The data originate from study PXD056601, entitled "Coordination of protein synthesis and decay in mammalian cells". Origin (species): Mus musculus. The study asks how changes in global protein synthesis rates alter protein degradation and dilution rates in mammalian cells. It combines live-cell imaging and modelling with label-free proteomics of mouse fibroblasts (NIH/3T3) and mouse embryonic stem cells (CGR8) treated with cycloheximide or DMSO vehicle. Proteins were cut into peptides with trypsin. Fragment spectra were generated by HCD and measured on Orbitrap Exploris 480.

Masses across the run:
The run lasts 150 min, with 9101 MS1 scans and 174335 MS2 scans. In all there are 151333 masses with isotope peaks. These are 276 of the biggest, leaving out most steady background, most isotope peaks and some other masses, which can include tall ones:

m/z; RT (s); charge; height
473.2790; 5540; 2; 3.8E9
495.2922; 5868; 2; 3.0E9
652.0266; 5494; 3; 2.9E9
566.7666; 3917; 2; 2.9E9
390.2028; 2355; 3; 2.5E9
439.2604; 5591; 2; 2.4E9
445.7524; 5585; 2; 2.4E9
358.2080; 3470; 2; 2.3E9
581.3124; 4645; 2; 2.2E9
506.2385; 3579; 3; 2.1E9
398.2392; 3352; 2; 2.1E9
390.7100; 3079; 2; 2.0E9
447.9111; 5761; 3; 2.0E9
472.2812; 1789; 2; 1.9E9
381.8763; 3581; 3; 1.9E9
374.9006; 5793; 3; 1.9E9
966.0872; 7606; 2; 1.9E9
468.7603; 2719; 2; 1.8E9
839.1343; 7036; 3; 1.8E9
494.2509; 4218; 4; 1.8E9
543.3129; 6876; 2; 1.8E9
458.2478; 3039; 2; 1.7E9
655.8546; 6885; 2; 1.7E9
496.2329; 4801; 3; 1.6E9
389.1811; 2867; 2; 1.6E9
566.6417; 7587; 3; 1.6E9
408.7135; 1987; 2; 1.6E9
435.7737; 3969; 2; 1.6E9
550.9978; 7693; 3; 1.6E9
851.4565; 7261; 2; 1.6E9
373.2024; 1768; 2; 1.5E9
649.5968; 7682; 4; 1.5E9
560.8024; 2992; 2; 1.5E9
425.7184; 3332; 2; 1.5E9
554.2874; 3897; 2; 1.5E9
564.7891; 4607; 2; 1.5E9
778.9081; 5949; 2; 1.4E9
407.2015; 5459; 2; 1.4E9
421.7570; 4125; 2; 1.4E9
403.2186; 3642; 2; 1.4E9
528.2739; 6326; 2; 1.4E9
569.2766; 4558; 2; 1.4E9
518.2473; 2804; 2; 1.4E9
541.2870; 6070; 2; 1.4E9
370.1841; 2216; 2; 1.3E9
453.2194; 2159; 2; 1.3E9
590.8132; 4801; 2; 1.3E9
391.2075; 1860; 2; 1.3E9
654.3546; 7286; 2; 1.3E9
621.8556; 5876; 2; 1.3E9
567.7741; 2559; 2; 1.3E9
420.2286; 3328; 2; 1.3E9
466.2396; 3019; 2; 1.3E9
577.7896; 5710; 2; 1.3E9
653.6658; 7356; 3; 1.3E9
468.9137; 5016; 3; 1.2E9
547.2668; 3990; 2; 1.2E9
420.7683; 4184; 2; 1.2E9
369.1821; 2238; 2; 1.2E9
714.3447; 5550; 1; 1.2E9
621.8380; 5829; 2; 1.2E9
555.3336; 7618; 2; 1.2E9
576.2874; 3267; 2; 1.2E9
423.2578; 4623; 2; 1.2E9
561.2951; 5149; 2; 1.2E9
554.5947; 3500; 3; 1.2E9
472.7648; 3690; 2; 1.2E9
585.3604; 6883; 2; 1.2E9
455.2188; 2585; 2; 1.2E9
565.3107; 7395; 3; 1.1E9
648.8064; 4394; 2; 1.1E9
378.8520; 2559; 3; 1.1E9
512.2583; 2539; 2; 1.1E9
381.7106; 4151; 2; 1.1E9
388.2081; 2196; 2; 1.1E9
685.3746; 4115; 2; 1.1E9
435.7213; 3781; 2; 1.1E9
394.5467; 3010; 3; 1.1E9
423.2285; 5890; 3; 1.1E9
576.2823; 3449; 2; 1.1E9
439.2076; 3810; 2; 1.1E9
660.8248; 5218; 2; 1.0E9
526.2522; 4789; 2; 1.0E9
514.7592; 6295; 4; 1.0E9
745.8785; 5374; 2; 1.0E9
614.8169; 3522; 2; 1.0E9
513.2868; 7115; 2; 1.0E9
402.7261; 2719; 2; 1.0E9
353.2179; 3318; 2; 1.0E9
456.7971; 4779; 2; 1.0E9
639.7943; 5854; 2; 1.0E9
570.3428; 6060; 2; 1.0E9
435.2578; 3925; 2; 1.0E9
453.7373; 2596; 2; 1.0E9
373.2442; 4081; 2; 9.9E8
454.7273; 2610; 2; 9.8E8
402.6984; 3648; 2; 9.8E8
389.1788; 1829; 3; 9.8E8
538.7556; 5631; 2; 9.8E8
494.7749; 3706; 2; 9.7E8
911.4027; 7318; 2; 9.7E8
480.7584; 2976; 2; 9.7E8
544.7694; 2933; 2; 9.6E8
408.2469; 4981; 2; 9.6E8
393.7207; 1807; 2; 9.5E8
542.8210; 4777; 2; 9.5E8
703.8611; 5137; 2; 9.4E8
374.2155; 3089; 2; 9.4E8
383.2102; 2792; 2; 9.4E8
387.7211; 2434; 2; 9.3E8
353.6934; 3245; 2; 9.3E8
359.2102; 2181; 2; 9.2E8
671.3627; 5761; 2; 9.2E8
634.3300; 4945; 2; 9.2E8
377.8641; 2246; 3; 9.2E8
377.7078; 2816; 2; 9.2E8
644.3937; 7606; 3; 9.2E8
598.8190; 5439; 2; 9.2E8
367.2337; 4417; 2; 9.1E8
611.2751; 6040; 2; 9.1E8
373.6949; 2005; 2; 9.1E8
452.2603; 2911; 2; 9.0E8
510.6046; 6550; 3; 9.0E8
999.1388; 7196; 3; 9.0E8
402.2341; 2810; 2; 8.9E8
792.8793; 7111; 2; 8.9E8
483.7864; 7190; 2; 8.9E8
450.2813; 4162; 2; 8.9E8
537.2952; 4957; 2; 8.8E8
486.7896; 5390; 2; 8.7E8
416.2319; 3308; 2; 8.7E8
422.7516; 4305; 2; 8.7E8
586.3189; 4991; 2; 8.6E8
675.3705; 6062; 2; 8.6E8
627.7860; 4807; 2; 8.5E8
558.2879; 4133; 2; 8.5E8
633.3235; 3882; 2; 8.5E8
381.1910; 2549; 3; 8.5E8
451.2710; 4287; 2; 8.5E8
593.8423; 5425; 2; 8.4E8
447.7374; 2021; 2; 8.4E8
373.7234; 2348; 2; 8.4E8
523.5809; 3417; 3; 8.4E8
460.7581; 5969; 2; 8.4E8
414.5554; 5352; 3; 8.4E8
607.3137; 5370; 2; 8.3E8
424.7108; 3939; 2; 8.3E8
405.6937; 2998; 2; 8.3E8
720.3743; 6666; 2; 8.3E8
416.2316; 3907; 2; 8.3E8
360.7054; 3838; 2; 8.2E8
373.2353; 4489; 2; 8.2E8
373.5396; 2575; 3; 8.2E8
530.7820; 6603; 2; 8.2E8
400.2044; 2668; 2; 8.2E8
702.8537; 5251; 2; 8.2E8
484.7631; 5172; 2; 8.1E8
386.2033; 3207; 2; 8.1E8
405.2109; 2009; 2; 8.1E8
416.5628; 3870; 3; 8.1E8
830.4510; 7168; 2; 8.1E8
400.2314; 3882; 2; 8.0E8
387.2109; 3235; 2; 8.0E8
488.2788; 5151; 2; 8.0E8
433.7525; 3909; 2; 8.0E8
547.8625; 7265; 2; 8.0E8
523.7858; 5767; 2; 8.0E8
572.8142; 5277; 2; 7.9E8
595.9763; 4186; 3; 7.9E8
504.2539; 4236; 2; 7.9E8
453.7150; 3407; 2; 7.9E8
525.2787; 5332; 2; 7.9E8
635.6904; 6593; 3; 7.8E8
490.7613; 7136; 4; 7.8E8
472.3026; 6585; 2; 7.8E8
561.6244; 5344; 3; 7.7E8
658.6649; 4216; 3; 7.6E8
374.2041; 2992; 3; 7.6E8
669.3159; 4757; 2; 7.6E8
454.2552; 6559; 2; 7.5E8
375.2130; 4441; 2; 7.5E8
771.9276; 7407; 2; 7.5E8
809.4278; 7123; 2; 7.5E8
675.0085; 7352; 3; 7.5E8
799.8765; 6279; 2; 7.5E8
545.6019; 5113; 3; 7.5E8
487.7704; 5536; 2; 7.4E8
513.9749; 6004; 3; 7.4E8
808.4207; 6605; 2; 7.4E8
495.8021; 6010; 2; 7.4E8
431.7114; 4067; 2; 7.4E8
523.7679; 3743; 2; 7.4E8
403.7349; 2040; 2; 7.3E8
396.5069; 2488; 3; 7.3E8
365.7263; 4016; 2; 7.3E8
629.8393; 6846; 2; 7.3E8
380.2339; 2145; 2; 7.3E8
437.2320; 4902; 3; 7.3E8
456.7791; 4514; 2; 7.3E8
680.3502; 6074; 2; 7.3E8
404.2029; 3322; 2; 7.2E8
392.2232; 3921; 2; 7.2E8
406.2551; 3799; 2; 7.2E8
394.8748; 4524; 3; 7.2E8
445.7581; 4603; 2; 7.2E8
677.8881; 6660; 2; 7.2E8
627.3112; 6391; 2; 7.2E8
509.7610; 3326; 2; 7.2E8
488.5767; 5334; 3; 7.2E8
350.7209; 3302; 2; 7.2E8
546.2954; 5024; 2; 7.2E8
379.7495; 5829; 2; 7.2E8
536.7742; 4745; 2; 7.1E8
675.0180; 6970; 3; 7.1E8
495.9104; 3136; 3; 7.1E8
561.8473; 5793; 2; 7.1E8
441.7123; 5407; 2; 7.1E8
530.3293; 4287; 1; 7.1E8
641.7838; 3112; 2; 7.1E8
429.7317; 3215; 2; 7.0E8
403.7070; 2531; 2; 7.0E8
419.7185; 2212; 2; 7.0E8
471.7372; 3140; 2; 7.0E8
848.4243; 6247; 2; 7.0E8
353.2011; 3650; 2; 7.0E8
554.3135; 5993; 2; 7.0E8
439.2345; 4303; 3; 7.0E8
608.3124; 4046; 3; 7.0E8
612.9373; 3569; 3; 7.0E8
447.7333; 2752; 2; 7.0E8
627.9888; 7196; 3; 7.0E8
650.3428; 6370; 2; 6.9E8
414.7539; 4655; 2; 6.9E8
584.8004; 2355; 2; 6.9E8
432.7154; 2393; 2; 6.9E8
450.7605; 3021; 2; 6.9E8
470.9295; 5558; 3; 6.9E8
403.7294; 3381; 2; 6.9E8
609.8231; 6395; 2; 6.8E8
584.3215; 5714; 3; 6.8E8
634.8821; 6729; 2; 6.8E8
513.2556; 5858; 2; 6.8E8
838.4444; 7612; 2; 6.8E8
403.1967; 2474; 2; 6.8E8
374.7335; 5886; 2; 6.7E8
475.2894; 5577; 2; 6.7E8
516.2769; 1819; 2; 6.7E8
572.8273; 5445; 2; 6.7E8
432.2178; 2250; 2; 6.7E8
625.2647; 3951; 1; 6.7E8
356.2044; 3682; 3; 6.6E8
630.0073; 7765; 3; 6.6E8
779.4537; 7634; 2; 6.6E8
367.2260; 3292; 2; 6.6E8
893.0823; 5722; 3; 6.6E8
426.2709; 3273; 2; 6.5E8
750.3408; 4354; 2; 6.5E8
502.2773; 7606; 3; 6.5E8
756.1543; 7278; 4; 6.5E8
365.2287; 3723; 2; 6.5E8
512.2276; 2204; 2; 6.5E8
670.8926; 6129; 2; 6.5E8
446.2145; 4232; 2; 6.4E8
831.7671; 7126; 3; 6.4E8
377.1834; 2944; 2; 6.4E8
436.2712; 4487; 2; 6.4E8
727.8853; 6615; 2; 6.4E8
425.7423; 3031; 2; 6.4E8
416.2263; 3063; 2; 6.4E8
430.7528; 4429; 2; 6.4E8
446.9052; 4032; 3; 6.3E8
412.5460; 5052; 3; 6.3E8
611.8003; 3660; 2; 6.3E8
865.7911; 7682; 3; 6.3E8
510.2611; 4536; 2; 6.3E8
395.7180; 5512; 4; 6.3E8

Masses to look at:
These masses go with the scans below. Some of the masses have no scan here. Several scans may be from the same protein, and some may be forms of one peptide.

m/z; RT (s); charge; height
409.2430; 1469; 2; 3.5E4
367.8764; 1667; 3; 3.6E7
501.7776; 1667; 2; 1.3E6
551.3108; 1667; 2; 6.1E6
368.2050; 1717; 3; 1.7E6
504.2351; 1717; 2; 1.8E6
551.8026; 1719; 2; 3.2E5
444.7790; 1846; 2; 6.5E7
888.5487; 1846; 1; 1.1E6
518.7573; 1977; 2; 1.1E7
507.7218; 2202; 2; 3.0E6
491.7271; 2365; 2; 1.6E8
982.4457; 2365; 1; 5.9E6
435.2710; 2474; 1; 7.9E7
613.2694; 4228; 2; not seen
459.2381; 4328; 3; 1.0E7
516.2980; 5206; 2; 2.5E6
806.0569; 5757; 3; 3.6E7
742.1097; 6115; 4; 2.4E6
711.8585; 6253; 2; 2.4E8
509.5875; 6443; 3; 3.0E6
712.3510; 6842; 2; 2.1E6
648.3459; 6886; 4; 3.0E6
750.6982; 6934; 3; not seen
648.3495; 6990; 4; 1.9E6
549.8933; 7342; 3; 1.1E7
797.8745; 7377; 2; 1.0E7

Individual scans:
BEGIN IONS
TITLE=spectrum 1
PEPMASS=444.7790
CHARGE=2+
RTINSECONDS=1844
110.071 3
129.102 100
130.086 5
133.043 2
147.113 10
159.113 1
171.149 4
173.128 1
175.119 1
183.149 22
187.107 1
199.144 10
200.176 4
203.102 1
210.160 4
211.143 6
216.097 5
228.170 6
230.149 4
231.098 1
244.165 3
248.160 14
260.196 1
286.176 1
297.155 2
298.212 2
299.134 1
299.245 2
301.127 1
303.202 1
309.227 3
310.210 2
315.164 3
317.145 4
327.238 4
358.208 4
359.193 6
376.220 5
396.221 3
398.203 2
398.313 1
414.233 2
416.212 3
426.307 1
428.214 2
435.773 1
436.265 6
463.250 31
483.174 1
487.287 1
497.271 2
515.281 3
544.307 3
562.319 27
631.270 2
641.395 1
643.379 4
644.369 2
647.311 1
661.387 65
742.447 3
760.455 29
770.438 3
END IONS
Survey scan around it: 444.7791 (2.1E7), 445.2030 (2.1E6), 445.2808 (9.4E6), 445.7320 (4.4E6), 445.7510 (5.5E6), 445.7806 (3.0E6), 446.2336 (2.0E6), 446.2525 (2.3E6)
Ranking:
1. KVVVSQTK [0.99]
From: Nucleolin (Ncl, P09405)
Peak annotations:
| m/z | ion |
|---|---|
| 147.113 | y(1) |
| 248.160 | y(2) |
| 376.220 | y(3) |
| 463.250 | y(4) |
| 562.319 | y(5) |
| 661.387 | y(6) |
| 760.455 | y(7) |
| 228.170 | b(2) |
| 327.238 | b(3) |
| 426.307 | b(4) |
| 641.395 | b(6) |
| 742.447 | b(7) |
| 129.102 | y(1)-H2O |
| 130.086 | y(1)-NH3 |
| 230.149 | y(2)-H2O |
| 358.208 | y(3)-H2O |
| 359.193 | y(3)-NH3 |
| 544.307 | y(5)-H2O |
| 643.379 | y(6)-H2O |
| 210.160 | b(2)-H2O |
| 211.143 | b(2)-NH3 |
| 309.227 | b(3)-H2O |
| 310.210 | b(3)-NH3 |
| 200.176 | a(2) |
| 299.245 | a(3) |
| 398.313 | a(4) |
| 435.773 | precursor-H2O++ |
| 436.265 | precursor-NH3++ |
| 159.113 | internal VS-CO |
| 171.149 | internal VV-CO |
| 187.107 | internal VS |
| 199.144 | internal VV |
| 216.097 | internal SQ |
| 286.176 | internal VVS |
| 297.155 | internal VSQ-H2O |
| 298.212 | internal VVV |
| 299.134 | internal SQT-H2O |
| 315.164 | internal VSQ |
| 317.145 | internal SQT |
| 414.233 | internal VVSQ |
| 416.212 | internal VSQT |

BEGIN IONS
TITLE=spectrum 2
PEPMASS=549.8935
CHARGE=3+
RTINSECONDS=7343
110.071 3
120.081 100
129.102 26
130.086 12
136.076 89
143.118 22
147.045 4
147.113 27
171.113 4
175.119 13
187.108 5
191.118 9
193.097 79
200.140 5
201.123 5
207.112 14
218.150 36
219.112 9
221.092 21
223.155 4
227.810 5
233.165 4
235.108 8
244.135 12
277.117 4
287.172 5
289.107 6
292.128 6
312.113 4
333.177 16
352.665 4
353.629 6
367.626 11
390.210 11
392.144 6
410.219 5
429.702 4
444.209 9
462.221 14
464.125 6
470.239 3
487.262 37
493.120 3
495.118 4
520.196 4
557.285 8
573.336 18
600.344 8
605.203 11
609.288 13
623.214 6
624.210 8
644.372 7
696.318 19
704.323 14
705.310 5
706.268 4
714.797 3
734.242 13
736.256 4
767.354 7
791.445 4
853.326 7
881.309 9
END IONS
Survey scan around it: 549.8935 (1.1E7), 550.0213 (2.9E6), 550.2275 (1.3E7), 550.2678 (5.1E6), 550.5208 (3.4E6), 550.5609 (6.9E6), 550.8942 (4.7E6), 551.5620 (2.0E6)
Ranking:
1. GYAFIEFASFEDAK with an iron(III) ion in place of three protons (+52.911 Da) (unlocalised) [0.90]
From: Nucleolin (Ncl, P09405)
Peak annotations:
| m/z | ion |
|---|---|
| 147.113 | y(1) |
| 218.150 | y(2) |
| 333.177 | y(3) |
| 462.221 | y(4) |
| 609.288 | y(5) |
| 696.318 | y(6) |
| 767.354 | y(7) |
| 221.092 | b(2) |
| 292.128 | b(3) |
| 734.242 | b(6) |
| 881.309 | b(7) |
| 129.102 | y(1)-H2O |
| 130.086 | y(1)-NH3 |
| 200.140 | y(2)-H2O |
| 201.123 | y(2)-NH3 |
| 444.209 | y(4)-H2O |
| 193.097 | a(2) |
| 191.118 | internal AF-CO |
| 207.112 | internal YA-CO |
| 219.112 | internal AF |
| 235.108 | internal YA |
| 277.117 | internal FE |
| 392.144 | internal FED |
| 120.081 | immonium F |
| 136.076 | immonium Y |

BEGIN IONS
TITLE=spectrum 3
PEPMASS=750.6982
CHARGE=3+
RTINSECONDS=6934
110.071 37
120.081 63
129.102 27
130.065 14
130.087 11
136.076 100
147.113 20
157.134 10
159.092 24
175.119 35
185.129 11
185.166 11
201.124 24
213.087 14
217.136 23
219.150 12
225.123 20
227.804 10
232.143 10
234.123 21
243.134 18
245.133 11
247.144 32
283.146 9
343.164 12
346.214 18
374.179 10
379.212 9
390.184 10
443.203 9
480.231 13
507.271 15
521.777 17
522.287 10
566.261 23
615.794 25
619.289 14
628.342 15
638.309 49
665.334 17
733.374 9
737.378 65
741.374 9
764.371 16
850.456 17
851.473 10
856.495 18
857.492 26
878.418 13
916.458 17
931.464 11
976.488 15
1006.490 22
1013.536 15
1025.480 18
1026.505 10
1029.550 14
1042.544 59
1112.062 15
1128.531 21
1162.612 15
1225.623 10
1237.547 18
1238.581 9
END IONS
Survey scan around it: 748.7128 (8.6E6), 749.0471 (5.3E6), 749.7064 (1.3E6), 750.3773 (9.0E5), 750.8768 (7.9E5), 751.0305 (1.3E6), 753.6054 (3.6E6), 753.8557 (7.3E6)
Ranking:
1. NFQIVHGNDPDYIVMQFGR [0.99]
From: Tubby-related protein 3 (Tulp3, O88413)
Peak annotations:
| m/z | ion |
|---|---|
| 175.119 | y(1) |
| 232.143 | y(2) |
| 379.212 | y(3) |
| 507.271 | y(4) |
| 638.309 | y(5) |
| 737.378 | y(6) |
| 850.456 | y(7) |
| 1013.536 | y(8) |
| 1128.531 | y(9) |
| 1225.623 | y(10) |
| 390.184 | b(3) |
| 1025.480 | b(9) |
| 1237.547 | b(11) |
| 619.289 | b(11)++ |
| 234.123 | a(2) |
| 213.087 | internal DP |
| 110.071 | immonium H |
| 120.081 | immonium F |
| 136.076 | immonium Y |

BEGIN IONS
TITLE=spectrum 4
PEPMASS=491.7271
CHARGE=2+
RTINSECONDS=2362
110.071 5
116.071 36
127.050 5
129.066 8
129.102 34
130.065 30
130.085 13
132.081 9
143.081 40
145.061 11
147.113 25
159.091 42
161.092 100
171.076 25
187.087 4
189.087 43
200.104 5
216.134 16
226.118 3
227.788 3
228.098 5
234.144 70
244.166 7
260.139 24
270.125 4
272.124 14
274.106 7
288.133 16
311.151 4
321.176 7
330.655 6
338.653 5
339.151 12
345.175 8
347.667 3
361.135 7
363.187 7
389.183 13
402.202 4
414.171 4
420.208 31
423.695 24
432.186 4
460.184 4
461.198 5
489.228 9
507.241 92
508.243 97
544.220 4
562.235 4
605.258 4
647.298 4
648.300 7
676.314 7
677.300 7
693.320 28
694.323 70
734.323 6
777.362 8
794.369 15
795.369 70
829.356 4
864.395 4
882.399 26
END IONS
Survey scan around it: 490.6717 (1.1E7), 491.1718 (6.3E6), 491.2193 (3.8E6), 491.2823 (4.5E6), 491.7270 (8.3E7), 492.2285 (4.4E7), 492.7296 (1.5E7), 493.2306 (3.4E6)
Ranking:
1. TSTWSGESK [0.99]
From: Nucleolin (Ncl, P09405)
Peak annotations:
| m/z | ion |
|---|---|
| 147.113 | y(1) |
| 234.144 | y(2) |
| 363.187 | y(3) |
| 420.208 | y(4) |
| 507.241 | y(5) |
| 693.320 | y(6) |
| 794.369 | y(7) |
| 189.087 | b(2) |
| 129.102 | y(1)-H2O |
| 130.085 | y(1)-NH3 |
| 216.134 | y(2)-H2O |
| 345.175 | y(3)-H2O |
| 402.202 | y(4)-H2O |
| 489.228 | y(5)-H2O |
| 338.653 | y(6)-NH3++ |
| 171.076 | b(2)-H2O |
| 272.124 | b(3)-H2O |
| 161.092 | a(2) |
| 127.050 | internal SG-H2O |
| 145.061 | internal SG |
| 260.139 | internal TW-CO |
| 270.125 | internal TW-H2O |
| 288.133 | internal TW |
| 361.135 | internal SGES |
| 432.186 | internal TWSG |
| 460.184 | internal WSGE |
| 159.091 | immonium W |

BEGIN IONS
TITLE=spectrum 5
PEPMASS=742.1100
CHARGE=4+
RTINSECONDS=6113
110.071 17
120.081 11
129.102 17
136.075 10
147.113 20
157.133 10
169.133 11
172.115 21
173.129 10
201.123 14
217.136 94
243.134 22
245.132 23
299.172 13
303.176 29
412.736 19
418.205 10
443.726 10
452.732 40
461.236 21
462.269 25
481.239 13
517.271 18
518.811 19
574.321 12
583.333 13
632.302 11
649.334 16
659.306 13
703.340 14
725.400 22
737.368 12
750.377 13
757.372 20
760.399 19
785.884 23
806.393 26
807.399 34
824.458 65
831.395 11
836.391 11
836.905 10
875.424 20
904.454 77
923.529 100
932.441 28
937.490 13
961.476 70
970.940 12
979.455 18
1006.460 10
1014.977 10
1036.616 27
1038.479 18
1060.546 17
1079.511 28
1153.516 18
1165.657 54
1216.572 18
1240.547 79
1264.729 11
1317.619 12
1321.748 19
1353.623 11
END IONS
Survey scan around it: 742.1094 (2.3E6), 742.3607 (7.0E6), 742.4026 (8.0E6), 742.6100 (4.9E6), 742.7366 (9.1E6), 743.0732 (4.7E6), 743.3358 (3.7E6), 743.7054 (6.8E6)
Ranking:
1. APHNGFLSLAGDNTGPVTHFTQADVDAGR [0.99]
From: Chondroitin sulfate proteoglycan 4 (Cspg4, Q8VHY0)
Peak annotations:
| m/z | ion |
|---|---|
| 303.176 | y(3) |
| 418.205 | y(4) |
| 517.271 | y(5) |
| 632.302 | y(6) |
| 703.340 | y(7) |
| 831.395 | y(8) |
| 932.441 | y(9) |
| 1079.511 | y(10) |
| 1216.572 | y(11) |
| 1317.619 | y(12) |
| 659.306 | y(12)++ |
| 757.372 | y(14)++ |
| 785.884 | y(15)++ |
| 979.455 | y(19)++ |
| 1014.977 | y(20)++ |
| 737.368 | b(7) |
| 937.490 | b(9) |
| 875.424 | b(18)++ |
| 970.940 | y(19)-NH3++ |
| 1006.460 | y(20)-NH3++ |
| 806.393 | b(8)-H2O |
| 110.071 | immonium H |
| 120.081 | immonium F |
Likely co-fragmented peptide: AALRPTDVVLEVGPGTGNMTVK, 3+, precursor 742.40. Ions: y(1) 147.113, y(6) 649.334, y(7) 750.377, y(8) 807.399, b(8) 824.458, y(9) 904.454, b(9) 923.529, y(10) 961.476, b(10) 1036.616, y(11) 1060.546, b(11) 1165.657, b(12) 1264.729, b(13) 1321.748

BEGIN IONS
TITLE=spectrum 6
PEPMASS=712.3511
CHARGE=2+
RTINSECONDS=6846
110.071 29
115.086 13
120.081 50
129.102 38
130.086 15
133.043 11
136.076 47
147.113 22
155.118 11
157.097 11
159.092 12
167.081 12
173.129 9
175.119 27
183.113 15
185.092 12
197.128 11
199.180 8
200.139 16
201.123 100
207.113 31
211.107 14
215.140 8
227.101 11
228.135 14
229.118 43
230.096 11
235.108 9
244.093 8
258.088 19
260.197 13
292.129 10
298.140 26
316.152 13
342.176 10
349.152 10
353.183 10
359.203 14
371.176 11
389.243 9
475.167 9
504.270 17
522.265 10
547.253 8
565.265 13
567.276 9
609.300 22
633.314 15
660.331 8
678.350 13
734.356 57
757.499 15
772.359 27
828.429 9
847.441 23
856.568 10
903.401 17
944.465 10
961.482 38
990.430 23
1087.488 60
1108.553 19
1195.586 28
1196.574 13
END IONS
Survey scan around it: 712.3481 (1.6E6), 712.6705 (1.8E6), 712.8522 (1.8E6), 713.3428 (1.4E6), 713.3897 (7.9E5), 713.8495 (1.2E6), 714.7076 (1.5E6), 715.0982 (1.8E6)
Ranking:
1. N(deam)LSFNITEDELK [0.95]
From: Nucleolin (Ncl, P09405)
Peak annotations:
| m/z | ion |
|---|---|
| 147.113 | y(1) |
| 260.197 | y(2) |
| 389.243 | y(3) |
| 504.270 | y(4) |
| 633.314 | y(5) |
| 734.356 | y(6) |
| 847.441 | y(7) |
| 961.482 | y(8) |
| 1108.553 | y(9) |
| 1195.586 | y(10) |
| 229.118 | b(2) |
| 316.152 | b(3) |
| 129.102 | y(1)-H2O |
| 130.086 | y(1)-NH3 |
| 944.465 | y(8)-NH3 |
| 211.107 | b(2)-H2O |
| 298.140 | b(3)-H2O |
| 903.401 | b(8)-NH3 |
| 201.123 | a(2) |
| 197.128 | internal IT-H2O |
| 200.139 | internal NI-CO |
| 207.113 | internal SF-CO |
| 215.140 | internal IT |
| 228.135 | internal NI |
| 235.108 | internal SF |
| 349.152 | internal SFN |
| 475.167 | internal TEDE |
| 120.081 | immonium F |

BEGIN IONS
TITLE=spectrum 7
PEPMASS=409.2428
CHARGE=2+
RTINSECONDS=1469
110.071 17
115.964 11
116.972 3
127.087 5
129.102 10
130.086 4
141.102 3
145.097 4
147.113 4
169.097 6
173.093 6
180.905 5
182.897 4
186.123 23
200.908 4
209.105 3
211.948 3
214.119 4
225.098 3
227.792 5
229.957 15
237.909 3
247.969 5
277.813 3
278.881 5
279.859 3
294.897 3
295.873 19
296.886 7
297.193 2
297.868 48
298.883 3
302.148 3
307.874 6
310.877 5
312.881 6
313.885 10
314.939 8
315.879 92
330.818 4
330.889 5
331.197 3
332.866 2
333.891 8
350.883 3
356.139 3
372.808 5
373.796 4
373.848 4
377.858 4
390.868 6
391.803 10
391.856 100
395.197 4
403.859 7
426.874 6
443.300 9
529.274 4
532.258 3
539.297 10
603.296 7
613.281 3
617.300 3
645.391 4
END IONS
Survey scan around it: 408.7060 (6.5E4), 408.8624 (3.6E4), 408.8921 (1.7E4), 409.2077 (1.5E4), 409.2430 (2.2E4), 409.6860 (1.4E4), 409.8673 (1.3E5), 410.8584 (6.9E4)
Ranking:
1. ATTTPAKK [0.85]
2. something unlisted [0.15]
From: Nucleolin (Ncl, P09405)
Peak annotations:
| m/z | ion |
|---|---|
| 147.113 | y(1) |
| 443.300 | y(4) |
| 645.391 | y(6) |
| 173.093 | b(2) |
| 129.102 | y(1)-H2O |
| 130.086 | y(1)-NH3 |
| 145.097 | a(2) |

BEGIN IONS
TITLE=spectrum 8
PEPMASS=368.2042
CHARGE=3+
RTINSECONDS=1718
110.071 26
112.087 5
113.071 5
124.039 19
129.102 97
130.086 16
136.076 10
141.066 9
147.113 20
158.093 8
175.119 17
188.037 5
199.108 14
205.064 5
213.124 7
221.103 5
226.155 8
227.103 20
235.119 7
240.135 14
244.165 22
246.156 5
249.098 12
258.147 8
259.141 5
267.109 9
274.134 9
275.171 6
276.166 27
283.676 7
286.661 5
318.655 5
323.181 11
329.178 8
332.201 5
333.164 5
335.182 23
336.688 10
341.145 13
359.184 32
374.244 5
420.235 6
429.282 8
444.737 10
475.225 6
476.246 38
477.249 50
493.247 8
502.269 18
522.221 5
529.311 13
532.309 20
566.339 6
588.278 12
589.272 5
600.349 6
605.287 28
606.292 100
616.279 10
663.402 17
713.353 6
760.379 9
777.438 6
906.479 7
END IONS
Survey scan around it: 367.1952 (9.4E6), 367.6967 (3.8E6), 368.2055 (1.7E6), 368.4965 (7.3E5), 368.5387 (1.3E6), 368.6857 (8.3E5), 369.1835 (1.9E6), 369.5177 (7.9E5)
Ranking:
1. VPQ(deam)NPHGKPK [0.80]
2. VPQN(deam)PHGKPK [0.15]
Same sequence; the site is what is uncertain.
From: Nucleolin (Ncl, P09405)
Peak annotations (top candidate):
| m/z | ion |
|---|---|
| 147.113 | y(1) |
| 244.165 | y(2) |
| 429.282 | y(4) |
| 566.339 | y(5) |
| 283.676 | y(5)++ |
| 332.201 | y(6)++ |
| 777.438 | y(7) |
| 906.479 | y(8) |
| 502.269 | y(9)++ |
| 335.182 | y(9)+++ |
| 129.102 | y(1)-H2O |
| 130.086 | y(1)-NH3 |
| 226.155 | y(2)-H2O |
| 110.071 | immonium H |

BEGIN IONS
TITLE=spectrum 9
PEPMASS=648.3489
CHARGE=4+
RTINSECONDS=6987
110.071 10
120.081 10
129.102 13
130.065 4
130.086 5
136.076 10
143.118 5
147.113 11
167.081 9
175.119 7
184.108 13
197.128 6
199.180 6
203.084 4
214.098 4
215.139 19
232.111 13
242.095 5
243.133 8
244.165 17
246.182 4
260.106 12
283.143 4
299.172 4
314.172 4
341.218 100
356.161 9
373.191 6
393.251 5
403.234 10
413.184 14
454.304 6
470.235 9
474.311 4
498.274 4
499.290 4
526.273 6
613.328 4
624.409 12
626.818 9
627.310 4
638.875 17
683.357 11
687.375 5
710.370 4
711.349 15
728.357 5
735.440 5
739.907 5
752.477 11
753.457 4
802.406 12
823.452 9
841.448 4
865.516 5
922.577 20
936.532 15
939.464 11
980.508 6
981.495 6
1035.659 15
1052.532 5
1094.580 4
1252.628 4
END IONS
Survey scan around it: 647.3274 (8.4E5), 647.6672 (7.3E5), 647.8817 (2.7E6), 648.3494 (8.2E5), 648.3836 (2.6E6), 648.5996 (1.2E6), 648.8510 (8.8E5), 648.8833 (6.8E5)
Ranking:
1. EIEELKQELILAEIHN(deam)GVEQVR [0.85]
2. something unlisted [0.15]
From: Aminoacyl tRNA synthase complex-interacting multifunctional protein 1 (Aimp1, P31230)
Peak annotations:
| m/z | ion |
|---|---|
| 175.119 | y(1) |
| 687.375 | y(6) |
| 802.406 | y(7) |
| 939.464 | y(8) |
| 470.235 | y(8)++ |
| 1252.628 | y(11) |
| 626.818 | y(11)++ |
| 683.357 | y(12)++ |
| 739.907 | y(13)++ |
| 243.133 | b(2) |
| 613.328 | b(10)++ |
| 981.495 | b(8)-H2O |
| 1094.580 | b(9)-H2O |
| 215.139 | a(2) |
| 314.172 | internal LAE |
| 499.290 | internal ELKQ |
| 110.071 | immonium H |

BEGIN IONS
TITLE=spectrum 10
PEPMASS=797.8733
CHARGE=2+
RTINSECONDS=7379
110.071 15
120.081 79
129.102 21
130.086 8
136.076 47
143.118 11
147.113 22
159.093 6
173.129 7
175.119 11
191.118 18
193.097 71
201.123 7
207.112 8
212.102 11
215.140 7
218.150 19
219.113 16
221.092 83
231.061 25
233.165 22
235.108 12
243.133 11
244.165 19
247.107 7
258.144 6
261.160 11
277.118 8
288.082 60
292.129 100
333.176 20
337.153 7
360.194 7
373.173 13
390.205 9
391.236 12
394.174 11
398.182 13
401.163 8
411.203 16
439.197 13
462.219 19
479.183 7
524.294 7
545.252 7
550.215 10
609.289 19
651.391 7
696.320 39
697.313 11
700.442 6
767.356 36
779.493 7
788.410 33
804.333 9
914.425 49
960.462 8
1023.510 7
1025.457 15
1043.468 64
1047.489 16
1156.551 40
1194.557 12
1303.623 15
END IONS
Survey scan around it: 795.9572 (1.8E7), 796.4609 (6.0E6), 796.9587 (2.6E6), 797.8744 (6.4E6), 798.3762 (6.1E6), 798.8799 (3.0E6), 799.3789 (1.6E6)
Compared with scan 2, this peptide measures about 52.93 Da lighter. Recurring here: scan 2's b(3), y(1), y(2), y(3), y(4), y(5), y(6) and y(7).
Ranking:
1. GYAFIEFASFEDAK [0.99]
From: Nucleolin (Ncl, P09405)
Peak annotations:
| m/z | ion |
|---|---|
| 147.113 | y(1) |
| 218.150 | y(2) |
| 333.176 | y(3) |
| 462.219 | y(4) |
| 609.289 | y(5) |
| 696.320 | y(6) |
| 767.356 | y(7) |
| 914.425 | y(8) |
| 1043.468 | y(9) |
| 1156.551 | y(10) |
| 1303.623 | y(11) |
| 221.092 | b(2) |
| 292.129 | b(3) |
| 439.197 | b(4) |
| 129.102 | y(1)-H2O |
| 130.086 | y(1)-NH3 |
| 201.123 | y(2)-NH3 |
| 1025.457 | y(9)-H2O |
| 193.097 | a(2) |
| 411.203 | a(4) |
| 191.118 | internal AF-CO |
| 207.112 | internal YA-CO |
| 215.140 | internal IE-CO |
| 219.113 | internal AF |
| 233.165 | internal FI-CO |
| 235.108 | internal YA |
| 243.133 | internal IE |
| 261.160 | internal FI |
| 277.118 | internal EF |
| 390.205 | internal FIE |
| 120.081 | immonium F |
| 136.076 | immonium Y |

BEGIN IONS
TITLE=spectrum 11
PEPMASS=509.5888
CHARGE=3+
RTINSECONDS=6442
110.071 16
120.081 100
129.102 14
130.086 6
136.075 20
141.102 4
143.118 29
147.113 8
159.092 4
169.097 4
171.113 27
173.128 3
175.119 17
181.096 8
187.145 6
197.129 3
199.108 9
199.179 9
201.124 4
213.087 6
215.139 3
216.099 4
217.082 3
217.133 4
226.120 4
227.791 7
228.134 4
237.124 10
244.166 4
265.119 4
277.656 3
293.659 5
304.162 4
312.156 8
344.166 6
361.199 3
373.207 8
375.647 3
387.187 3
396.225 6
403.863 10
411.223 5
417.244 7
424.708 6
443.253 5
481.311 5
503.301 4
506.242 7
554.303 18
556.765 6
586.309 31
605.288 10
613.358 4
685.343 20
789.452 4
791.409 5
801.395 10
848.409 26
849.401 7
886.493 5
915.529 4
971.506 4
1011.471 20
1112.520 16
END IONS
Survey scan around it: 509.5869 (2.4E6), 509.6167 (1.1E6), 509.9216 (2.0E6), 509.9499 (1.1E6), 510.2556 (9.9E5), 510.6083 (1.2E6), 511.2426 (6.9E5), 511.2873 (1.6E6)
Ranking:
1. GLFPTYYMHLER [0.99]
From: Tubby-related protein 3 (Tulp3, O88413)
Peak annotations:
| m/z | ion |
|---|---|
| 175.119 | y(1) |
| 304.162 | y(2) |
| 417.244 | y(3) |
| 554.303 | y(4) |
| 277.656 | y(4)++ |
| 685.343 | y(5) |
| 848.409 | y(6) |
| 424.708 | y(6)++ |
| 1011.471 | y(7) |
| 506.242 | y(7)++ |
| 1112.520 | y(8) |
| 556.765 | y(8)++ |
| 605.288 | y(9)++ |
| 403.863 | y(9)+++ |
| 171.113 | b(2) |
| 143.118 | a(2) |
| 181.096 | internal PT-H2O |
| 199.108 | internal PT |
| 237.124 | internal TY-CO |
| 265.119 | internal TY |
| 110.071 | immonium H |
| 120.081 | immonium F |
| 136.075 | immonium Y |

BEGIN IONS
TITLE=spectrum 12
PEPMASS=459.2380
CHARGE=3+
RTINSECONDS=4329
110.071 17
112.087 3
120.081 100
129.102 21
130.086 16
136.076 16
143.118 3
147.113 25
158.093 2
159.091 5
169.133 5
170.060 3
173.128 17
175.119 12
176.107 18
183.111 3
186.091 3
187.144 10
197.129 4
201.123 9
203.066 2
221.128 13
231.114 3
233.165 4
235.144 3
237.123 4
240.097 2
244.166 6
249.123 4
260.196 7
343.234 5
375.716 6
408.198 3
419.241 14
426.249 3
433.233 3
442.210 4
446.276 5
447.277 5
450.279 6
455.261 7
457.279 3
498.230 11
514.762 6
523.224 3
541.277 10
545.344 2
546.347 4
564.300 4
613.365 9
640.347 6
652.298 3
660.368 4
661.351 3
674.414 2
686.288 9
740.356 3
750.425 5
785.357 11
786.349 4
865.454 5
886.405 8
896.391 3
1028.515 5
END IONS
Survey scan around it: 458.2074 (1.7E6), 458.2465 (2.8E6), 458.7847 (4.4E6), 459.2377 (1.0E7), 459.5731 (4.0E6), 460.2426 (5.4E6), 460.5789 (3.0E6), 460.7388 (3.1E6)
Ranking:
1. FTVYDHGVNPVK [0.99]
From: Tubby-related protein 3 (Tulp3, O88413)
Peak annotations:
| m/z | ion |
|---|---|
| 147.113 | y(1) |
| 343.234 | y(3) |
| 457.279 | y(4) |
| 613.365 | y(6) |
| 750.425 | y(7) |
| 375.716 | y(7)++ |
| 865.454 | y(8) |
| 433.233 | y(8)++ |
| 1028.515 | y(9) |
| 514.762 | y(9)++ |
| 564.300 | y(10)++ |
| 249.123 | b(2) |
| 129.102 | y(1)-H2O |
| 130.086 | y(1)-NH3 |
| 231.114 | b(2)-H2O |
| 221.128 | a(2) |
| 169.133 | internal PV-CO |
| 173.128 | internal TV-CO |
| 197.129 | internal PV |
| 201.123 | internal TV |
| 408.198 | internal HGVN |
| 110.071 | immonium H |
| 120.081 | immonium F |
| 136.076 | immonium Y |

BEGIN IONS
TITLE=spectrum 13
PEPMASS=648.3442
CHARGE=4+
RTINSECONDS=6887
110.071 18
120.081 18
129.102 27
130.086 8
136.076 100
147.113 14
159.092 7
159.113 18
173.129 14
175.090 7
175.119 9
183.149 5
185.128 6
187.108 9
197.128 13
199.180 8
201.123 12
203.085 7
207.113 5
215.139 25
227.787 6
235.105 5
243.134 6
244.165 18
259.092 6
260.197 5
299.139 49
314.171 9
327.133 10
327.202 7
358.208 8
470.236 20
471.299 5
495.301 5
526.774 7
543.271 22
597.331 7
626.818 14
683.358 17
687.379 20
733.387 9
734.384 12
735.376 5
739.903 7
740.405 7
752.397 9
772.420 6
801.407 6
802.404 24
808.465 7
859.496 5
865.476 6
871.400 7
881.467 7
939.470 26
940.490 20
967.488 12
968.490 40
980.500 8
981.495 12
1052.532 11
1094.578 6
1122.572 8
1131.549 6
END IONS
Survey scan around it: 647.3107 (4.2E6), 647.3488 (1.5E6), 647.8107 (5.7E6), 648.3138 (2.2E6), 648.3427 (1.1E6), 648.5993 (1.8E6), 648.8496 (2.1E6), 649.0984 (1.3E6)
The same precursor as scan 9, but 2 min earlier. The peaks in common include scan 9's y(1), y(6), y(7), y(8), y(8)++, y(11)++, y(12)++ and y(13)++.
Ranking:
1. EIEELKQELILAEIHN(deam)GVEQVR [0.90]
From: Aminoacyl tRNA synthase complex-interacting multifunctional protein 1 (Aimp1, P31230)
Peak annotations:
| m/z | ion |
|---|---|
| 175.119 | y(1) |
| 687.379 | y(6) |
| 802.404 | y(7) |
| 939.470 | y(8) |
| 470.236 | y(8)++ |
| 526.774 | y(9)++ |
| 626.818 | y(11)++ |
| 683.358 | y(12)++ |
| 739.903 | y(13)++ |
| 740.405 | y(19)+++ |
| 243.134 | b(2) |
| 981.495 | b(8)-H2O |
| 1094.578 | b(9)-H2O |
| 215.139 | a(2) |
| 314.171 | internal LAE |
| 110.071 | immonium H |

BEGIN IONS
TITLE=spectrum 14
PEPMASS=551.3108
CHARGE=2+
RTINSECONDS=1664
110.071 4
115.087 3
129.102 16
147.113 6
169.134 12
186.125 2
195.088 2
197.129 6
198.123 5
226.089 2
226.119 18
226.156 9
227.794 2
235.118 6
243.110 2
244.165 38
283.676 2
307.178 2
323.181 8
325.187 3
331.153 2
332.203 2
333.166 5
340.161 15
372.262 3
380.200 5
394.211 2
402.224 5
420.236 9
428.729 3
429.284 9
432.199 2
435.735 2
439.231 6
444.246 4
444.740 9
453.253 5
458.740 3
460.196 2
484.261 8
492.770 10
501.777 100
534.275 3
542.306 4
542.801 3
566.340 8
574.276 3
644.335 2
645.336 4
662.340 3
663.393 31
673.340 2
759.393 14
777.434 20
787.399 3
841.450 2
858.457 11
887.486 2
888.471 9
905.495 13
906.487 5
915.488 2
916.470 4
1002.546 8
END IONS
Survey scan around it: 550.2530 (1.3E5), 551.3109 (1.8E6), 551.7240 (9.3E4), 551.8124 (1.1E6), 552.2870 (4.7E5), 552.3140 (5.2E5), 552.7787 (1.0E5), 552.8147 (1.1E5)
Ranking:
1. VPQNPHGKPK [0.99]
From: Nucleolin (Ncl, P09405)
Peak annotations:
| m/z | ion |
|---|---|
| 147.113 | y(1) |
| 244.165 | y(2) |
| 372.262 | y(3) |
| 429.284 | y(4) |
| 566.340 | y(5) |
| 283.676 | y(5)++ |
| 663.393 | y(6) |
| 332.203 | y(6)++ |
| 777.434 | y(7) |
| 905.495 | y(8) |
| 453.253 | y(8)++ |
| 1002.546 | y(9) |
| 501.777 | y(9)++ |
| 197.129 | b(2) |
| 325.187 | b(3) |
| 439.231 | b(4) |
| 673.340 | b(6) |
| 858.457 | b(8) |
| 129.102 | y(1)-H2O |
| 226.156 | y(2)-H2O |
| 888.471 | y(8)-NH3 |
| 444.740 | y(8)-NH3++ |
| 307.178 | b(3)-H2O |
| 169.134 | a(2) |
| 542.306 | precursor-H2O++ |
| 542.801 | precursor-NH3++ |
| 186.125 | internal GK |
| 195.088 | internal HG |
| 198.123 | internal PQ-CO |
| 226.119 | internal PQ |
| 235.118 | internal PH |
| 243.110 | internal QN |
| 323.181 | internal HGK |
| 340.161 | internal PQN |
| 420.236 | internal PHGK |
| 574.276 | internal PQNPH |
| 110.071 | immonium H |

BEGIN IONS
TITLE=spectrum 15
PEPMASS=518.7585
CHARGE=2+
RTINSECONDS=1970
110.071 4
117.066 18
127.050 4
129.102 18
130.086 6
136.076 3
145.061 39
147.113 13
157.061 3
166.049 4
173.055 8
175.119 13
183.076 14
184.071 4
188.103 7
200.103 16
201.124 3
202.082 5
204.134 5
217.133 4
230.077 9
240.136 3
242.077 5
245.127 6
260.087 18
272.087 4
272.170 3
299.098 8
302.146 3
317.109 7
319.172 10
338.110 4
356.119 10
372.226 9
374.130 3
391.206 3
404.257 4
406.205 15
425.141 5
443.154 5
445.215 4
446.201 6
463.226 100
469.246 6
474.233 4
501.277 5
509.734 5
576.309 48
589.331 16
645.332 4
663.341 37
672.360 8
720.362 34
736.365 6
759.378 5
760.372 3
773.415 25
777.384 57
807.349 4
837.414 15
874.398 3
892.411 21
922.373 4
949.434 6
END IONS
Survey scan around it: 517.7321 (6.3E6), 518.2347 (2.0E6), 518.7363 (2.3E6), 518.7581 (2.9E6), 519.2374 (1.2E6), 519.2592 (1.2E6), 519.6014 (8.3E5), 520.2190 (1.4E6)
Ranking:
1. AQTM(ox)ANSGIK [0.90]
From: Aminoacyl tRNA synthase complex-interacting multifunctional protein 1 (Aimp1, P31230)
Peak annotations:
| m/z | ion |
|---|---|
| 147.113 | y(1) |
| 589.331 | y(6) |
| 736.365 | y(7) |
| 837.414 | y(8) |
| 200.103 | b(2) |
| 129.102 | y(1)-H2O |
| 130.086 | y(1)-NH3 |
| 773.415 | y(8)-CH4SO |
| 474.233 | y(9)-H2O++ |
| 183.076 | b(2)-NH3 |
Likely co-fragmented peptide: SGDGGSLGSGSR, 2+, precursor 518.74. Ions: b(2) 145.061, y(1) 175.119, b(3) 260.087, b(4) 317.109, y(3) 319.172, b(5) 374.130, y(4) 406.205, y(5) 463.226, y(6) 576.309, y(7) 663.341, y(8) 720.362, y(9) 777.384, y(10) 892.411, y(11) 949.434

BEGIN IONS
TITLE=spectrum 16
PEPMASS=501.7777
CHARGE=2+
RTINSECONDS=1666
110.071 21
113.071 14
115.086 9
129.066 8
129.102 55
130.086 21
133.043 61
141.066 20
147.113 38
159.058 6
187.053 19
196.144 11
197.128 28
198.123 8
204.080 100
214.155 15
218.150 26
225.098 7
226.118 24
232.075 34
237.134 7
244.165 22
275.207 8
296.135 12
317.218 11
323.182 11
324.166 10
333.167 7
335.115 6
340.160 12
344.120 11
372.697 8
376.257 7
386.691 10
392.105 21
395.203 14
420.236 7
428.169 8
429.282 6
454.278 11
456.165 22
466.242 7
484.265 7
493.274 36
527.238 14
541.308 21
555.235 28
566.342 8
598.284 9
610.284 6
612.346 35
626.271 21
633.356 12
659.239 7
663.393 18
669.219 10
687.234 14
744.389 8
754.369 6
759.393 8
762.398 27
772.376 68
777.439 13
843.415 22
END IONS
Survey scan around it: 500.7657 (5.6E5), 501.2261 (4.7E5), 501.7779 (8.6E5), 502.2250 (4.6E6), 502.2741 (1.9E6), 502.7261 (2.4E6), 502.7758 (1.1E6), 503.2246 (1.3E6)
Relative to scan 14, this peptide measures about 99.07 Da lighter. The two peak together, so the shorter may have broken off the longer in the ion source. The peaks in common include that scan's y(1), y(2), y(4), y(5), y(6) and y(7). Moved by the same mass: scan 14's b(3) to 226.118 (b(2) here), b(4) to 340.160 (b(3) here), b(8) to 759.393 (b(7) here).
Ranking:
1. PQNPHGKPK [0.99]
From: Nucleolin (Ncl, P09405)
Peak annotations:
| m/z | ion |
|---|---|
| 147.113 | y(1) |
| 244.165 | y(2) |
| 429.282 | y(4) |
| 566.342 | y(5) |
| 663.393 | y(6) |
| 777.439 | y(7) |
| 226.118 | b(2) |
| 340.160 | b(3) |
| 759.393 | b(7) |
| 129.102 | y(1)-H2O |
| 130.086 | y(1)-NH3 |
| 198.123 | a(2) |
| 110.071 | immonium H |

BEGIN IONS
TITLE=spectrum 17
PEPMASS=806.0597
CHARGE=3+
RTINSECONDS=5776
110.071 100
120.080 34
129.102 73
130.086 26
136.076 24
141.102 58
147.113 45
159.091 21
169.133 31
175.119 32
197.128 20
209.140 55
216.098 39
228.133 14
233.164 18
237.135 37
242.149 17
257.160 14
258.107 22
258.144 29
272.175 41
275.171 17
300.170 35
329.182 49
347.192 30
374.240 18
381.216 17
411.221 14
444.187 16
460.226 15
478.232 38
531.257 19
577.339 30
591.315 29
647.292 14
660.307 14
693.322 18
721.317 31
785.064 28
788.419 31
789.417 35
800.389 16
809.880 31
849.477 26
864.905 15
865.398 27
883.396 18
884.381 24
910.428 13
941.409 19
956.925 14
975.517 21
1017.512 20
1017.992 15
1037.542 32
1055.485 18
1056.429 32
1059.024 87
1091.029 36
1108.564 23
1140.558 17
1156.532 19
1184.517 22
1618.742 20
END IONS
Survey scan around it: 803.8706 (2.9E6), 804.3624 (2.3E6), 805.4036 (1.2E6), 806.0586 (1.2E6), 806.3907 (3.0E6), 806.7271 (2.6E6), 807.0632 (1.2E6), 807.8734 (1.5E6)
Ranking:
1. IWEQIQPDLHTNAEC(cam)VATYK [0.90]
From: Aminoacyl tRNA synthase complex-interacting multifunctional protein 1 (Aimp1, P31230)
Peak annotations:
| m/z | ion |
|---|---|
| 147.113 | y(1) |
| 411.221 | y(3) |
| 1055.485 | y(9) |
| 1156.532 | y(10) |
| 647.292 | y(11)++ |
| 1618.742 | y(14) |
| 809.880 | y(14)++ |
| 300.170 | b(2) |
| 129.102 | y(1)-H2O |
| 130.086 | y(1)-NH3 |
| 864.905 | y(15)-H2O++ |
| 865.398 | y(15)-NH3++ |
| 272.175 | a(2) |
| 800.389 | precursor-NH3+++ |
| 444.187 | internal WEQ |
| 110.071 | immonium H |
| 136.076 | immonium Y |
| 159.091 | immonium W |

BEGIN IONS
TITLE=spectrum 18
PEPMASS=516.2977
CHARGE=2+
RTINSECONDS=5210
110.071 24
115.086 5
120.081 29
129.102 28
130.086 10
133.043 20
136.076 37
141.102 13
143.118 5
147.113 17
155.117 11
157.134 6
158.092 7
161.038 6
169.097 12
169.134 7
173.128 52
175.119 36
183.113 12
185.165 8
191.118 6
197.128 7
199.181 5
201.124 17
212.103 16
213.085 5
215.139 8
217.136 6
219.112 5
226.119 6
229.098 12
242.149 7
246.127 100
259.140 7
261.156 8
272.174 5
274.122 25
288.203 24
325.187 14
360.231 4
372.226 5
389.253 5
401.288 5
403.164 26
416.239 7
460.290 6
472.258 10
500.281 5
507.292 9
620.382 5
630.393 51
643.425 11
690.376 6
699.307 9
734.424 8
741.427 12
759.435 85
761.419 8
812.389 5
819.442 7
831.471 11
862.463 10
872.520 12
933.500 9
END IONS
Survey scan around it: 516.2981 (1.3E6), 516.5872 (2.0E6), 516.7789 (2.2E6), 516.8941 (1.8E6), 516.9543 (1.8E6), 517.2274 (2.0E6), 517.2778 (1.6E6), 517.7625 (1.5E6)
Ranking:
1. TVPNIFVNK [0.99]
From: Thioredoxin reductase 3 (Txnrd3, Q99MD6)
Peak annotations:
| m/z | ion |
|---|---|
| 147.113 | y(1) |
| 261.156 | y(2) |
| 360.231 | y(3) |
| 507.292 | y(4) |
| 620.382 | y(5) |
| 734.424 | y(6) |
| 831.471 | y(7) |
| 416.239 | y(7)++ |
| 201.124 | b(2) |
| 129.102 | y(1)-H2O |
| 130.086 | y(1)-NH3 |
| 183.113 | b(2)-H2O |
| 173.128 | a(2) |
| 120.081 | immonium F |

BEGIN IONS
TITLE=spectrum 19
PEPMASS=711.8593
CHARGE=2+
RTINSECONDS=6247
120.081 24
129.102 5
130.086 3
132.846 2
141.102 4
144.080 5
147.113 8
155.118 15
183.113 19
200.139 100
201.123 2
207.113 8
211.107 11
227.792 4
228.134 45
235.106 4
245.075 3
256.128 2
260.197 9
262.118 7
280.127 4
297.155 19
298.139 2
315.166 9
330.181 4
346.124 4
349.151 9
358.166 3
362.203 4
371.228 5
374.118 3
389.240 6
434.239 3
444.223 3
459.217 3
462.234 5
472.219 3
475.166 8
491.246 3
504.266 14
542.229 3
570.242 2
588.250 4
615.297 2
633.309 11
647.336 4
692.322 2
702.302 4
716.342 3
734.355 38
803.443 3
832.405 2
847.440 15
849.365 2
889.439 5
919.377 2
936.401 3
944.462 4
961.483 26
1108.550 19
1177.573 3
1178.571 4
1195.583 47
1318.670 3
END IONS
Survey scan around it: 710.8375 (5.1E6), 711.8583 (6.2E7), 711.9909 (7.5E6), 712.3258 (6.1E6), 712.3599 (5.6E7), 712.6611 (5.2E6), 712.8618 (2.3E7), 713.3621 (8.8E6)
Compared with scan 6, this peptide measures about 0.98 Da lighter. Recurring here: scan 6's y(3), y(4), y(5), y(6), y(7), y(8), y(9) and y(10). Moved by the same mass: scan 6's b(2) to 228.134, b(3) to 315.166.
Ranking:
1. NLSFNITEDELK [0.99]
From: Nucleolin (Ncl, P09405)
Peak annotations:
| m/z | ion |
|---|---|
| 147.113 | y(1) |
| 260.197 | y(2) |
| 389.240 | y(3) |
| 504.266 | y(4) |
| 633.309 | y(5) |
| 734.355 | y(6) |
| 847.440 | y(7) |
| 961.483 | y(8) |
| 1108.550 | y(9) |
| 1195.583 | y(10) |
| 228.134 | b(2) |
| 315.166 | b(3) |
| 462.234 | b(4) |
| 129.102 | y(1)-H2O |
| 130.086 | y(1)-NH3 |
| 371.228 | y(3)-H2O |
| 615.297 | y(5)-H2O |
| 716.342 | y(6)-H2O |
| 944.462 | y(8)-NH3 |
| 1177.573 | y(10)-H2O |
| 211.107 | b(2)-NH3 |
| 297.155 | b(3)-H2O |
| 298.139 | b(3)-NH3 |
| 444.223 | b(4)-H2O |
| 200.139 | a(2) |
| 434.239 | a(4) |
| 183.113 | internal LS-H2O |
| 201.123 | internal LS |
| 207.113 | internal SF-CO |
| 235.106 | internal SF |
| 245.075 | internal ED |
| 262.118 | internal FN |
| 346.124 | internal TED |
| 349.151 | internal SFN |
| 374.118 | internal EDE |
| 475.166 | internal TEDE |
| 120.081 | immonium F |
| 1178.571 | y(10)-H2O iso1 |

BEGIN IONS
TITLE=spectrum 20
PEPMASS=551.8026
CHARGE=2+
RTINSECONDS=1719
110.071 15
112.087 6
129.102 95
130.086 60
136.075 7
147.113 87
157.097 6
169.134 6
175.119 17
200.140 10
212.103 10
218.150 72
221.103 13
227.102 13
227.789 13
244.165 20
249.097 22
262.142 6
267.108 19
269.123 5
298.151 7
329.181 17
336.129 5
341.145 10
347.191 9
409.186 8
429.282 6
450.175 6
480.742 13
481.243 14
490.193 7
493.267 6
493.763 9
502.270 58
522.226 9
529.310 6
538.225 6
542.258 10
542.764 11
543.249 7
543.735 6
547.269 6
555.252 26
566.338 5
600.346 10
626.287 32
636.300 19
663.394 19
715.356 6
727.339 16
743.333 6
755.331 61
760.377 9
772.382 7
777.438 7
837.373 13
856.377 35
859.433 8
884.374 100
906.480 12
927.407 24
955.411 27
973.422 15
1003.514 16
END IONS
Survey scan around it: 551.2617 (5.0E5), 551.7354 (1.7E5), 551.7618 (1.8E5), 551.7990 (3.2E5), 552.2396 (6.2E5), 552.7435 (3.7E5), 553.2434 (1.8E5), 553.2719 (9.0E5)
Relative to scan 14, this peptide measures about 0.98 Da heavier. The peaks in common include that scan's y(1), y(2), y(4), y(5), y(6) and y(7). Moved by the same mass, divided by the ion's charge: scan 14's b(8) to 859.433, y(8) to 906.480, y(9)++ to 502.270.
Ranking:
1. VPQ(deam)NPHGKPK [0.90]
2. VPQN(deam)PHGKPK [0.05]
Same sequence; the site is what is uncertain.
From: Nucleolin (Ncl, P09405)
Peak annotations (top candidate):
| m/z | ion |
|---|---|
| 147.113 | y(1) |
| 244.165 | y(2) |
| 429.282 | y(4) |
| 566.338 | y(5) |
| 663.394 | y(6) |
| 777.438 | y(7) |
| 906.480 | y(8) |
| 502.270 | y(9)++ |
| 859.433 | b(8) |
| 129.102 | y(1)-H2O |
| 130.086 | y(1)-NH3 |
| 493.763 | y(9)-NH3++ |
| 169.134 | a(2) |
| 341.145 | internal PQ(deam)N |
| 110.071 | immonium H |

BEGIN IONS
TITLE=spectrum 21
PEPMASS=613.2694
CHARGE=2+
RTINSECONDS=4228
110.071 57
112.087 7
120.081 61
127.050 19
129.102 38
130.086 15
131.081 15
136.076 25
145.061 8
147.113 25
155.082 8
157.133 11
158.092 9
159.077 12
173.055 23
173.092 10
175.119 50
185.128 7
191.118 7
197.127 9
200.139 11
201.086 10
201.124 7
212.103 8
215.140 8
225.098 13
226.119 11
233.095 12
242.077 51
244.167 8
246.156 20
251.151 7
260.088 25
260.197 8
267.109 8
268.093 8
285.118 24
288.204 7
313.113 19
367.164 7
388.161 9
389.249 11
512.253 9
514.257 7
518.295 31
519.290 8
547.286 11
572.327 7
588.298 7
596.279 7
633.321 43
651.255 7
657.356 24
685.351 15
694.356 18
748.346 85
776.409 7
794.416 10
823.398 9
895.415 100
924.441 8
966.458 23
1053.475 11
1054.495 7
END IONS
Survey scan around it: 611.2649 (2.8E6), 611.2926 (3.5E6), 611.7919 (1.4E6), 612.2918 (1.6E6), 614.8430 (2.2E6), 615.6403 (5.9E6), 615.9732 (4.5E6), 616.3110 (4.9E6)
Ranking:
1. GDSAFDDETLR [0.99]
From: Tubby-related protein 3 (Tulp3, O88413)
Peak annotations:
| m/z | ion |
|---|---|
| 175.119 | y(1) |
| 288.204 | y(2) |
| 389.249 | y(3) |
| 518.295 | y(4) |
| 633.321 | y(5) |
| 748.346 | y(6) |
| 895.415 | y(7) |
| 966.458 | y(8) |
| 1053.475 | y(9) |
| 173.055 | b(2) |
| 260.088 | b(3) |
| 158.092 | y(1)-NH3 |
| 242.077 | b(3)-H2O |
| 313.113 | b(4)-H2O |
| 145.061 | a(2) |
| 131.081 | internal SA-CO |
| 159.077 | internal SA |
| 197.127 | internal TL-H2O |
| 215.140 | internal TL |
| 112.087 | immonium R-NH3 |
| 120.081 | immonium F |

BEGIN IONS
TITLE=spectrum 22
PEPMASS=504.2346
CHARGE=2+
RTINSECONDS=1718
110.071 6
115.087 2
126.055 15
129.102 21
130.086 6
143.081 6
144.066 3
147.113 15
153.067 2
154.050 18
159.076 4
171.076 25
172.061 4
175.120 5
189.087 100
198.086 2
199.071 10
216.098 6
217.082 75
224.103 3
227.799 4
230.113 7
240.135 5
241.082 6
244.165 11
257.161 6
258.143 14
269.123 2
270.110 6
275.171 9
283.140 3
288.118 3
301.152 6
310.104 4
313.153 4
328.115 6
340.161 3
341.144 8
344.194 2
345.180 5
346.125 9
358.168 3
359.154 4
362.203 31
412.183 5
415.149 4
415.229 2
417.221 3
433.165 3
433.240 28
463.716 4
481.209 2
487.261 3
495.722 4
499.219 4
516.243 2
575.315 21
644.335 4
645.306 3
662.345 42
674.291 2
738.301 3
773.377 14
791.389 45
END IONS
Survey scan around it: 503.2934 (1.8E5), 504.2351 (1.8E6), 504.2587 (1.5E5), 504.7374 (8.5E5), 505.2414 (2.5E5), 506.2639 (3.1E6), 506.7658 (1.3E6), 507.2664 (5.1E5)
Ranking:
1. SEESAAASQK [0.99]
From: Tubby-related protein 3 (Tulp3, O88413)
Peak annotations:
| m/z | ion |
|---|---|
| 147.113 | y(1) |
| 275.171 | y(2) |
| 362.203 | y(3) |
| 433.240 | y(4) |
| 575.315 | y(6) |
| 662.345 | y(7) |
| 791.389 | y(8) |
| 217.082 | b(2) |
| 346.125 | b(3) |
| 129.102 | y(1)-H2O |
| 130.086 | y(1)-NH3 |
| 257.161 | y(2)-H2O |
| 258.143 | y(2)-NH3 |
| 344.194 | y(3)-H2O |
| 345.180 | y(3)-NH3 |
| 415.229 | y(4)-H2O |
| 644.335 | y(7)-H2O |
| 773.377 | y(8)-H2O |
| 199.071 | b(2)-H2O |
| 328.115 | b(3)-H2O |
| 415.149 | b(4)-H2O |
| 189.087 | a(2) |
| 495.722 | precursor-NH3++ |
| 115.087 | internal AA-CO |
| 143.081 | internal AA |
| 159.076 | internal SA |
| 198.086 | internal SQ-H2O |
| 216.098 | internal SQ |
| 230.113 | internal SAA |
| 270.110 | internal ESA-H2O |
| 288.118 | internal ESA |
| 301.152 | internal SAAA |
| 359.154 | internal ESAA |

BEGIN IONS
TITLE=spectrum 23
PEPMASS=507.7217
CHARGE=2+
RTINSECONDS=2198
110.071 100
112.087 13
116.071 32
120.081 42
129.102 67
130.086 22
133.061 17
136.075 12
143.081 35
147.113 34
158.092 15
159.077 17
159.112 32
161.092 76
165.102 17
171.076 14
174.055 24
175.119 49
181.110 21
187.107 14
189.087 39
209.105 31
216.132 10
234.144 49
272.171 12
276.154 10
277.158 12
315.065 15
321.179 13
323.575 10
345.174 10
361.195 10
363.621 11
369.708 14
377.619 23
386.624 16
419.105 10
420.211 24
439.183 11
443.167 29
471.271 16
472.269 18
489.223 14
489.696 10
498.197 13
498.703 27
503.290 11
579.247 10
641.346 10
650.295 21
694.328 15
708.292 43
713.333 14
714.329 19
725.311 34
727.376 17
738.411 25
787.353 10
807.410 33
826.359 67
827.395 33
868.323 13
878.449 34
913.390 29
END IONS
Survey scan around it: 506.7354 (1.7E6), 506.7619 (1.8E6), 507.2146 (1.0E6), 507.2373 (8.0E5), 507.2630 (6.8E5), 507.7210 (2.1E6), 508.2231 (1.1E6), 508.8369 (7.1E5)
Relative to scan 4, the neutral mass is about 31.99 Da heavier. Recurring here: scan 4's b(2), y(1), y(2) and y(4). Moved by the same mass: that scan's y(6) to 725.311, y(7) to 826.359.
Ranking:
1. TSTW(diox)SGESK [0.90]
From: Nucleolin (Ncl, P09405)
Peak annotations:
| m/z | ion |
|---|---|
| 147.113 | y(1) |
| 234.144 | y(2) |
| 420.211 | y(4) |
| 725.311 | y(6) |
| 826.359 | y(7) |
| 913.390 | y(8) |
| 189.087 | b(2) |
| 129.102 | y(1)-H2O |
| 130.086 | y(1)-NH3 |
| 216.132 | y(2)-H2O |
| 345.174 | y(3)-H2O |
| 171.076 | b(2)-H2O |
| 161.092 | a(2) |

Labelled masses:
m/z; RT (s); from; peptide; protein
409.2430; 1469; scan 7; ATTTPAKK; Ncl
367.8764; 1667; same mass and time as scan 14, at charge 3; VPQNPHGKPK; Ncl
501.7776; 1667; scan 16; PQNPHGKPK; Ncl
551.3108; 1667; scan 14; VPQNPHGKPK; Ncl
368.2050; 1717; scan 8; VPQ(deam)NPHGKPK (site uncertain); Ncl
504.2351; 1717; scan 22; SEESAAASQK; Tulp3
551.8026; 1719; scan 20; VPQ(deam)NPHGKPK (site uncertain); Ncl
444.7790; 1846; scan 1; KVVVSQTK; Ncl
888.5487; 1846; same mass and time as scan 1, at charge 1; KVVVSQTK; Ncl
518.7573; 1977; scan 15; AQTM(ox)ANSGIK; Aimp1
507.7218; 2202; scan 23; TSTW(diox)SGESK; Ncl
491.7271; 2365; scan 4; TSTWSGESK; Ncl
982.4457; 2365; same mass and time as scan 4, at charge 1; TSTWSGESK; Ncl
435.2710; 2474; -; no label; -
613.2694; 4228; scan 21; GDSAFDDETLR; Tulp3
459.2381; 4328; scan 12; FTVYDHGVNPVK; Tulp3
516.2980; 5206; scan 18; TVPNIFVNK; Txnrd3
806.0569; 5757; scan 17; IWEQIQPDLHTNAEC(cam)VATYK; Aimp1
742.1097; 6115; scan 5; APHNGFLSLAGDNTGPVTHFTQADVDAGR; Cspg4
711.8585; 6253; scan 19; NLSFNITEDELK; Ncl
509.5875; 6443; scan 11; GLFPTYYMHLER; Tulp3
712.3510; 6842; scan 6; N(deam)LSFNITEDELK; Ncl
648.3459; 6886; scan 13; EIEELKQELILAEIHN(deam)GVEQVR; Aimp1
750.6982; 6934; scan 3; NFQIVHGNDPDYIVMQFGR; Tulp3
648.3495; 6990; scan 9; EIEELKQELILAEIHN(deam)GVEQVR; Aimp1
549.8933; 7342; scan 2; GYAFIEFASFEDAK plus an iron(III) ion in place of three protons (+52.911 Da), site not determined; Ncl
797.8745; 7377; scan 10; GYAFIEFASFEDAK; Ncl

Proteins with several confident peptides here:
- Scans 1, 2, 4, 6, 7, 8, 10, 14, 16, 19, 20 and 23: 7 peptides of Nucleolin (Ncl, P09405). These scans cover residues 56-70, 401-412, 479-487 and 515-538 of its 707 residues.
- Scans 3, 11, 12, 21 and 22: 5 peptides of Tubby-related protein 3 (Tulp3, O88413). These scans cover residues 12-22, 172-181, 234-245, 296-307 and 408-426 of its 460 residues.
- Scans 9, 13, 15 and 17: 3 peptides of Aminoacyl tRNA synthase complex-interacting multifunctional protein 1 (Aimp1, P31230). These scans cover residues 58-79, 268-287 and 301-310 of its 310 residues.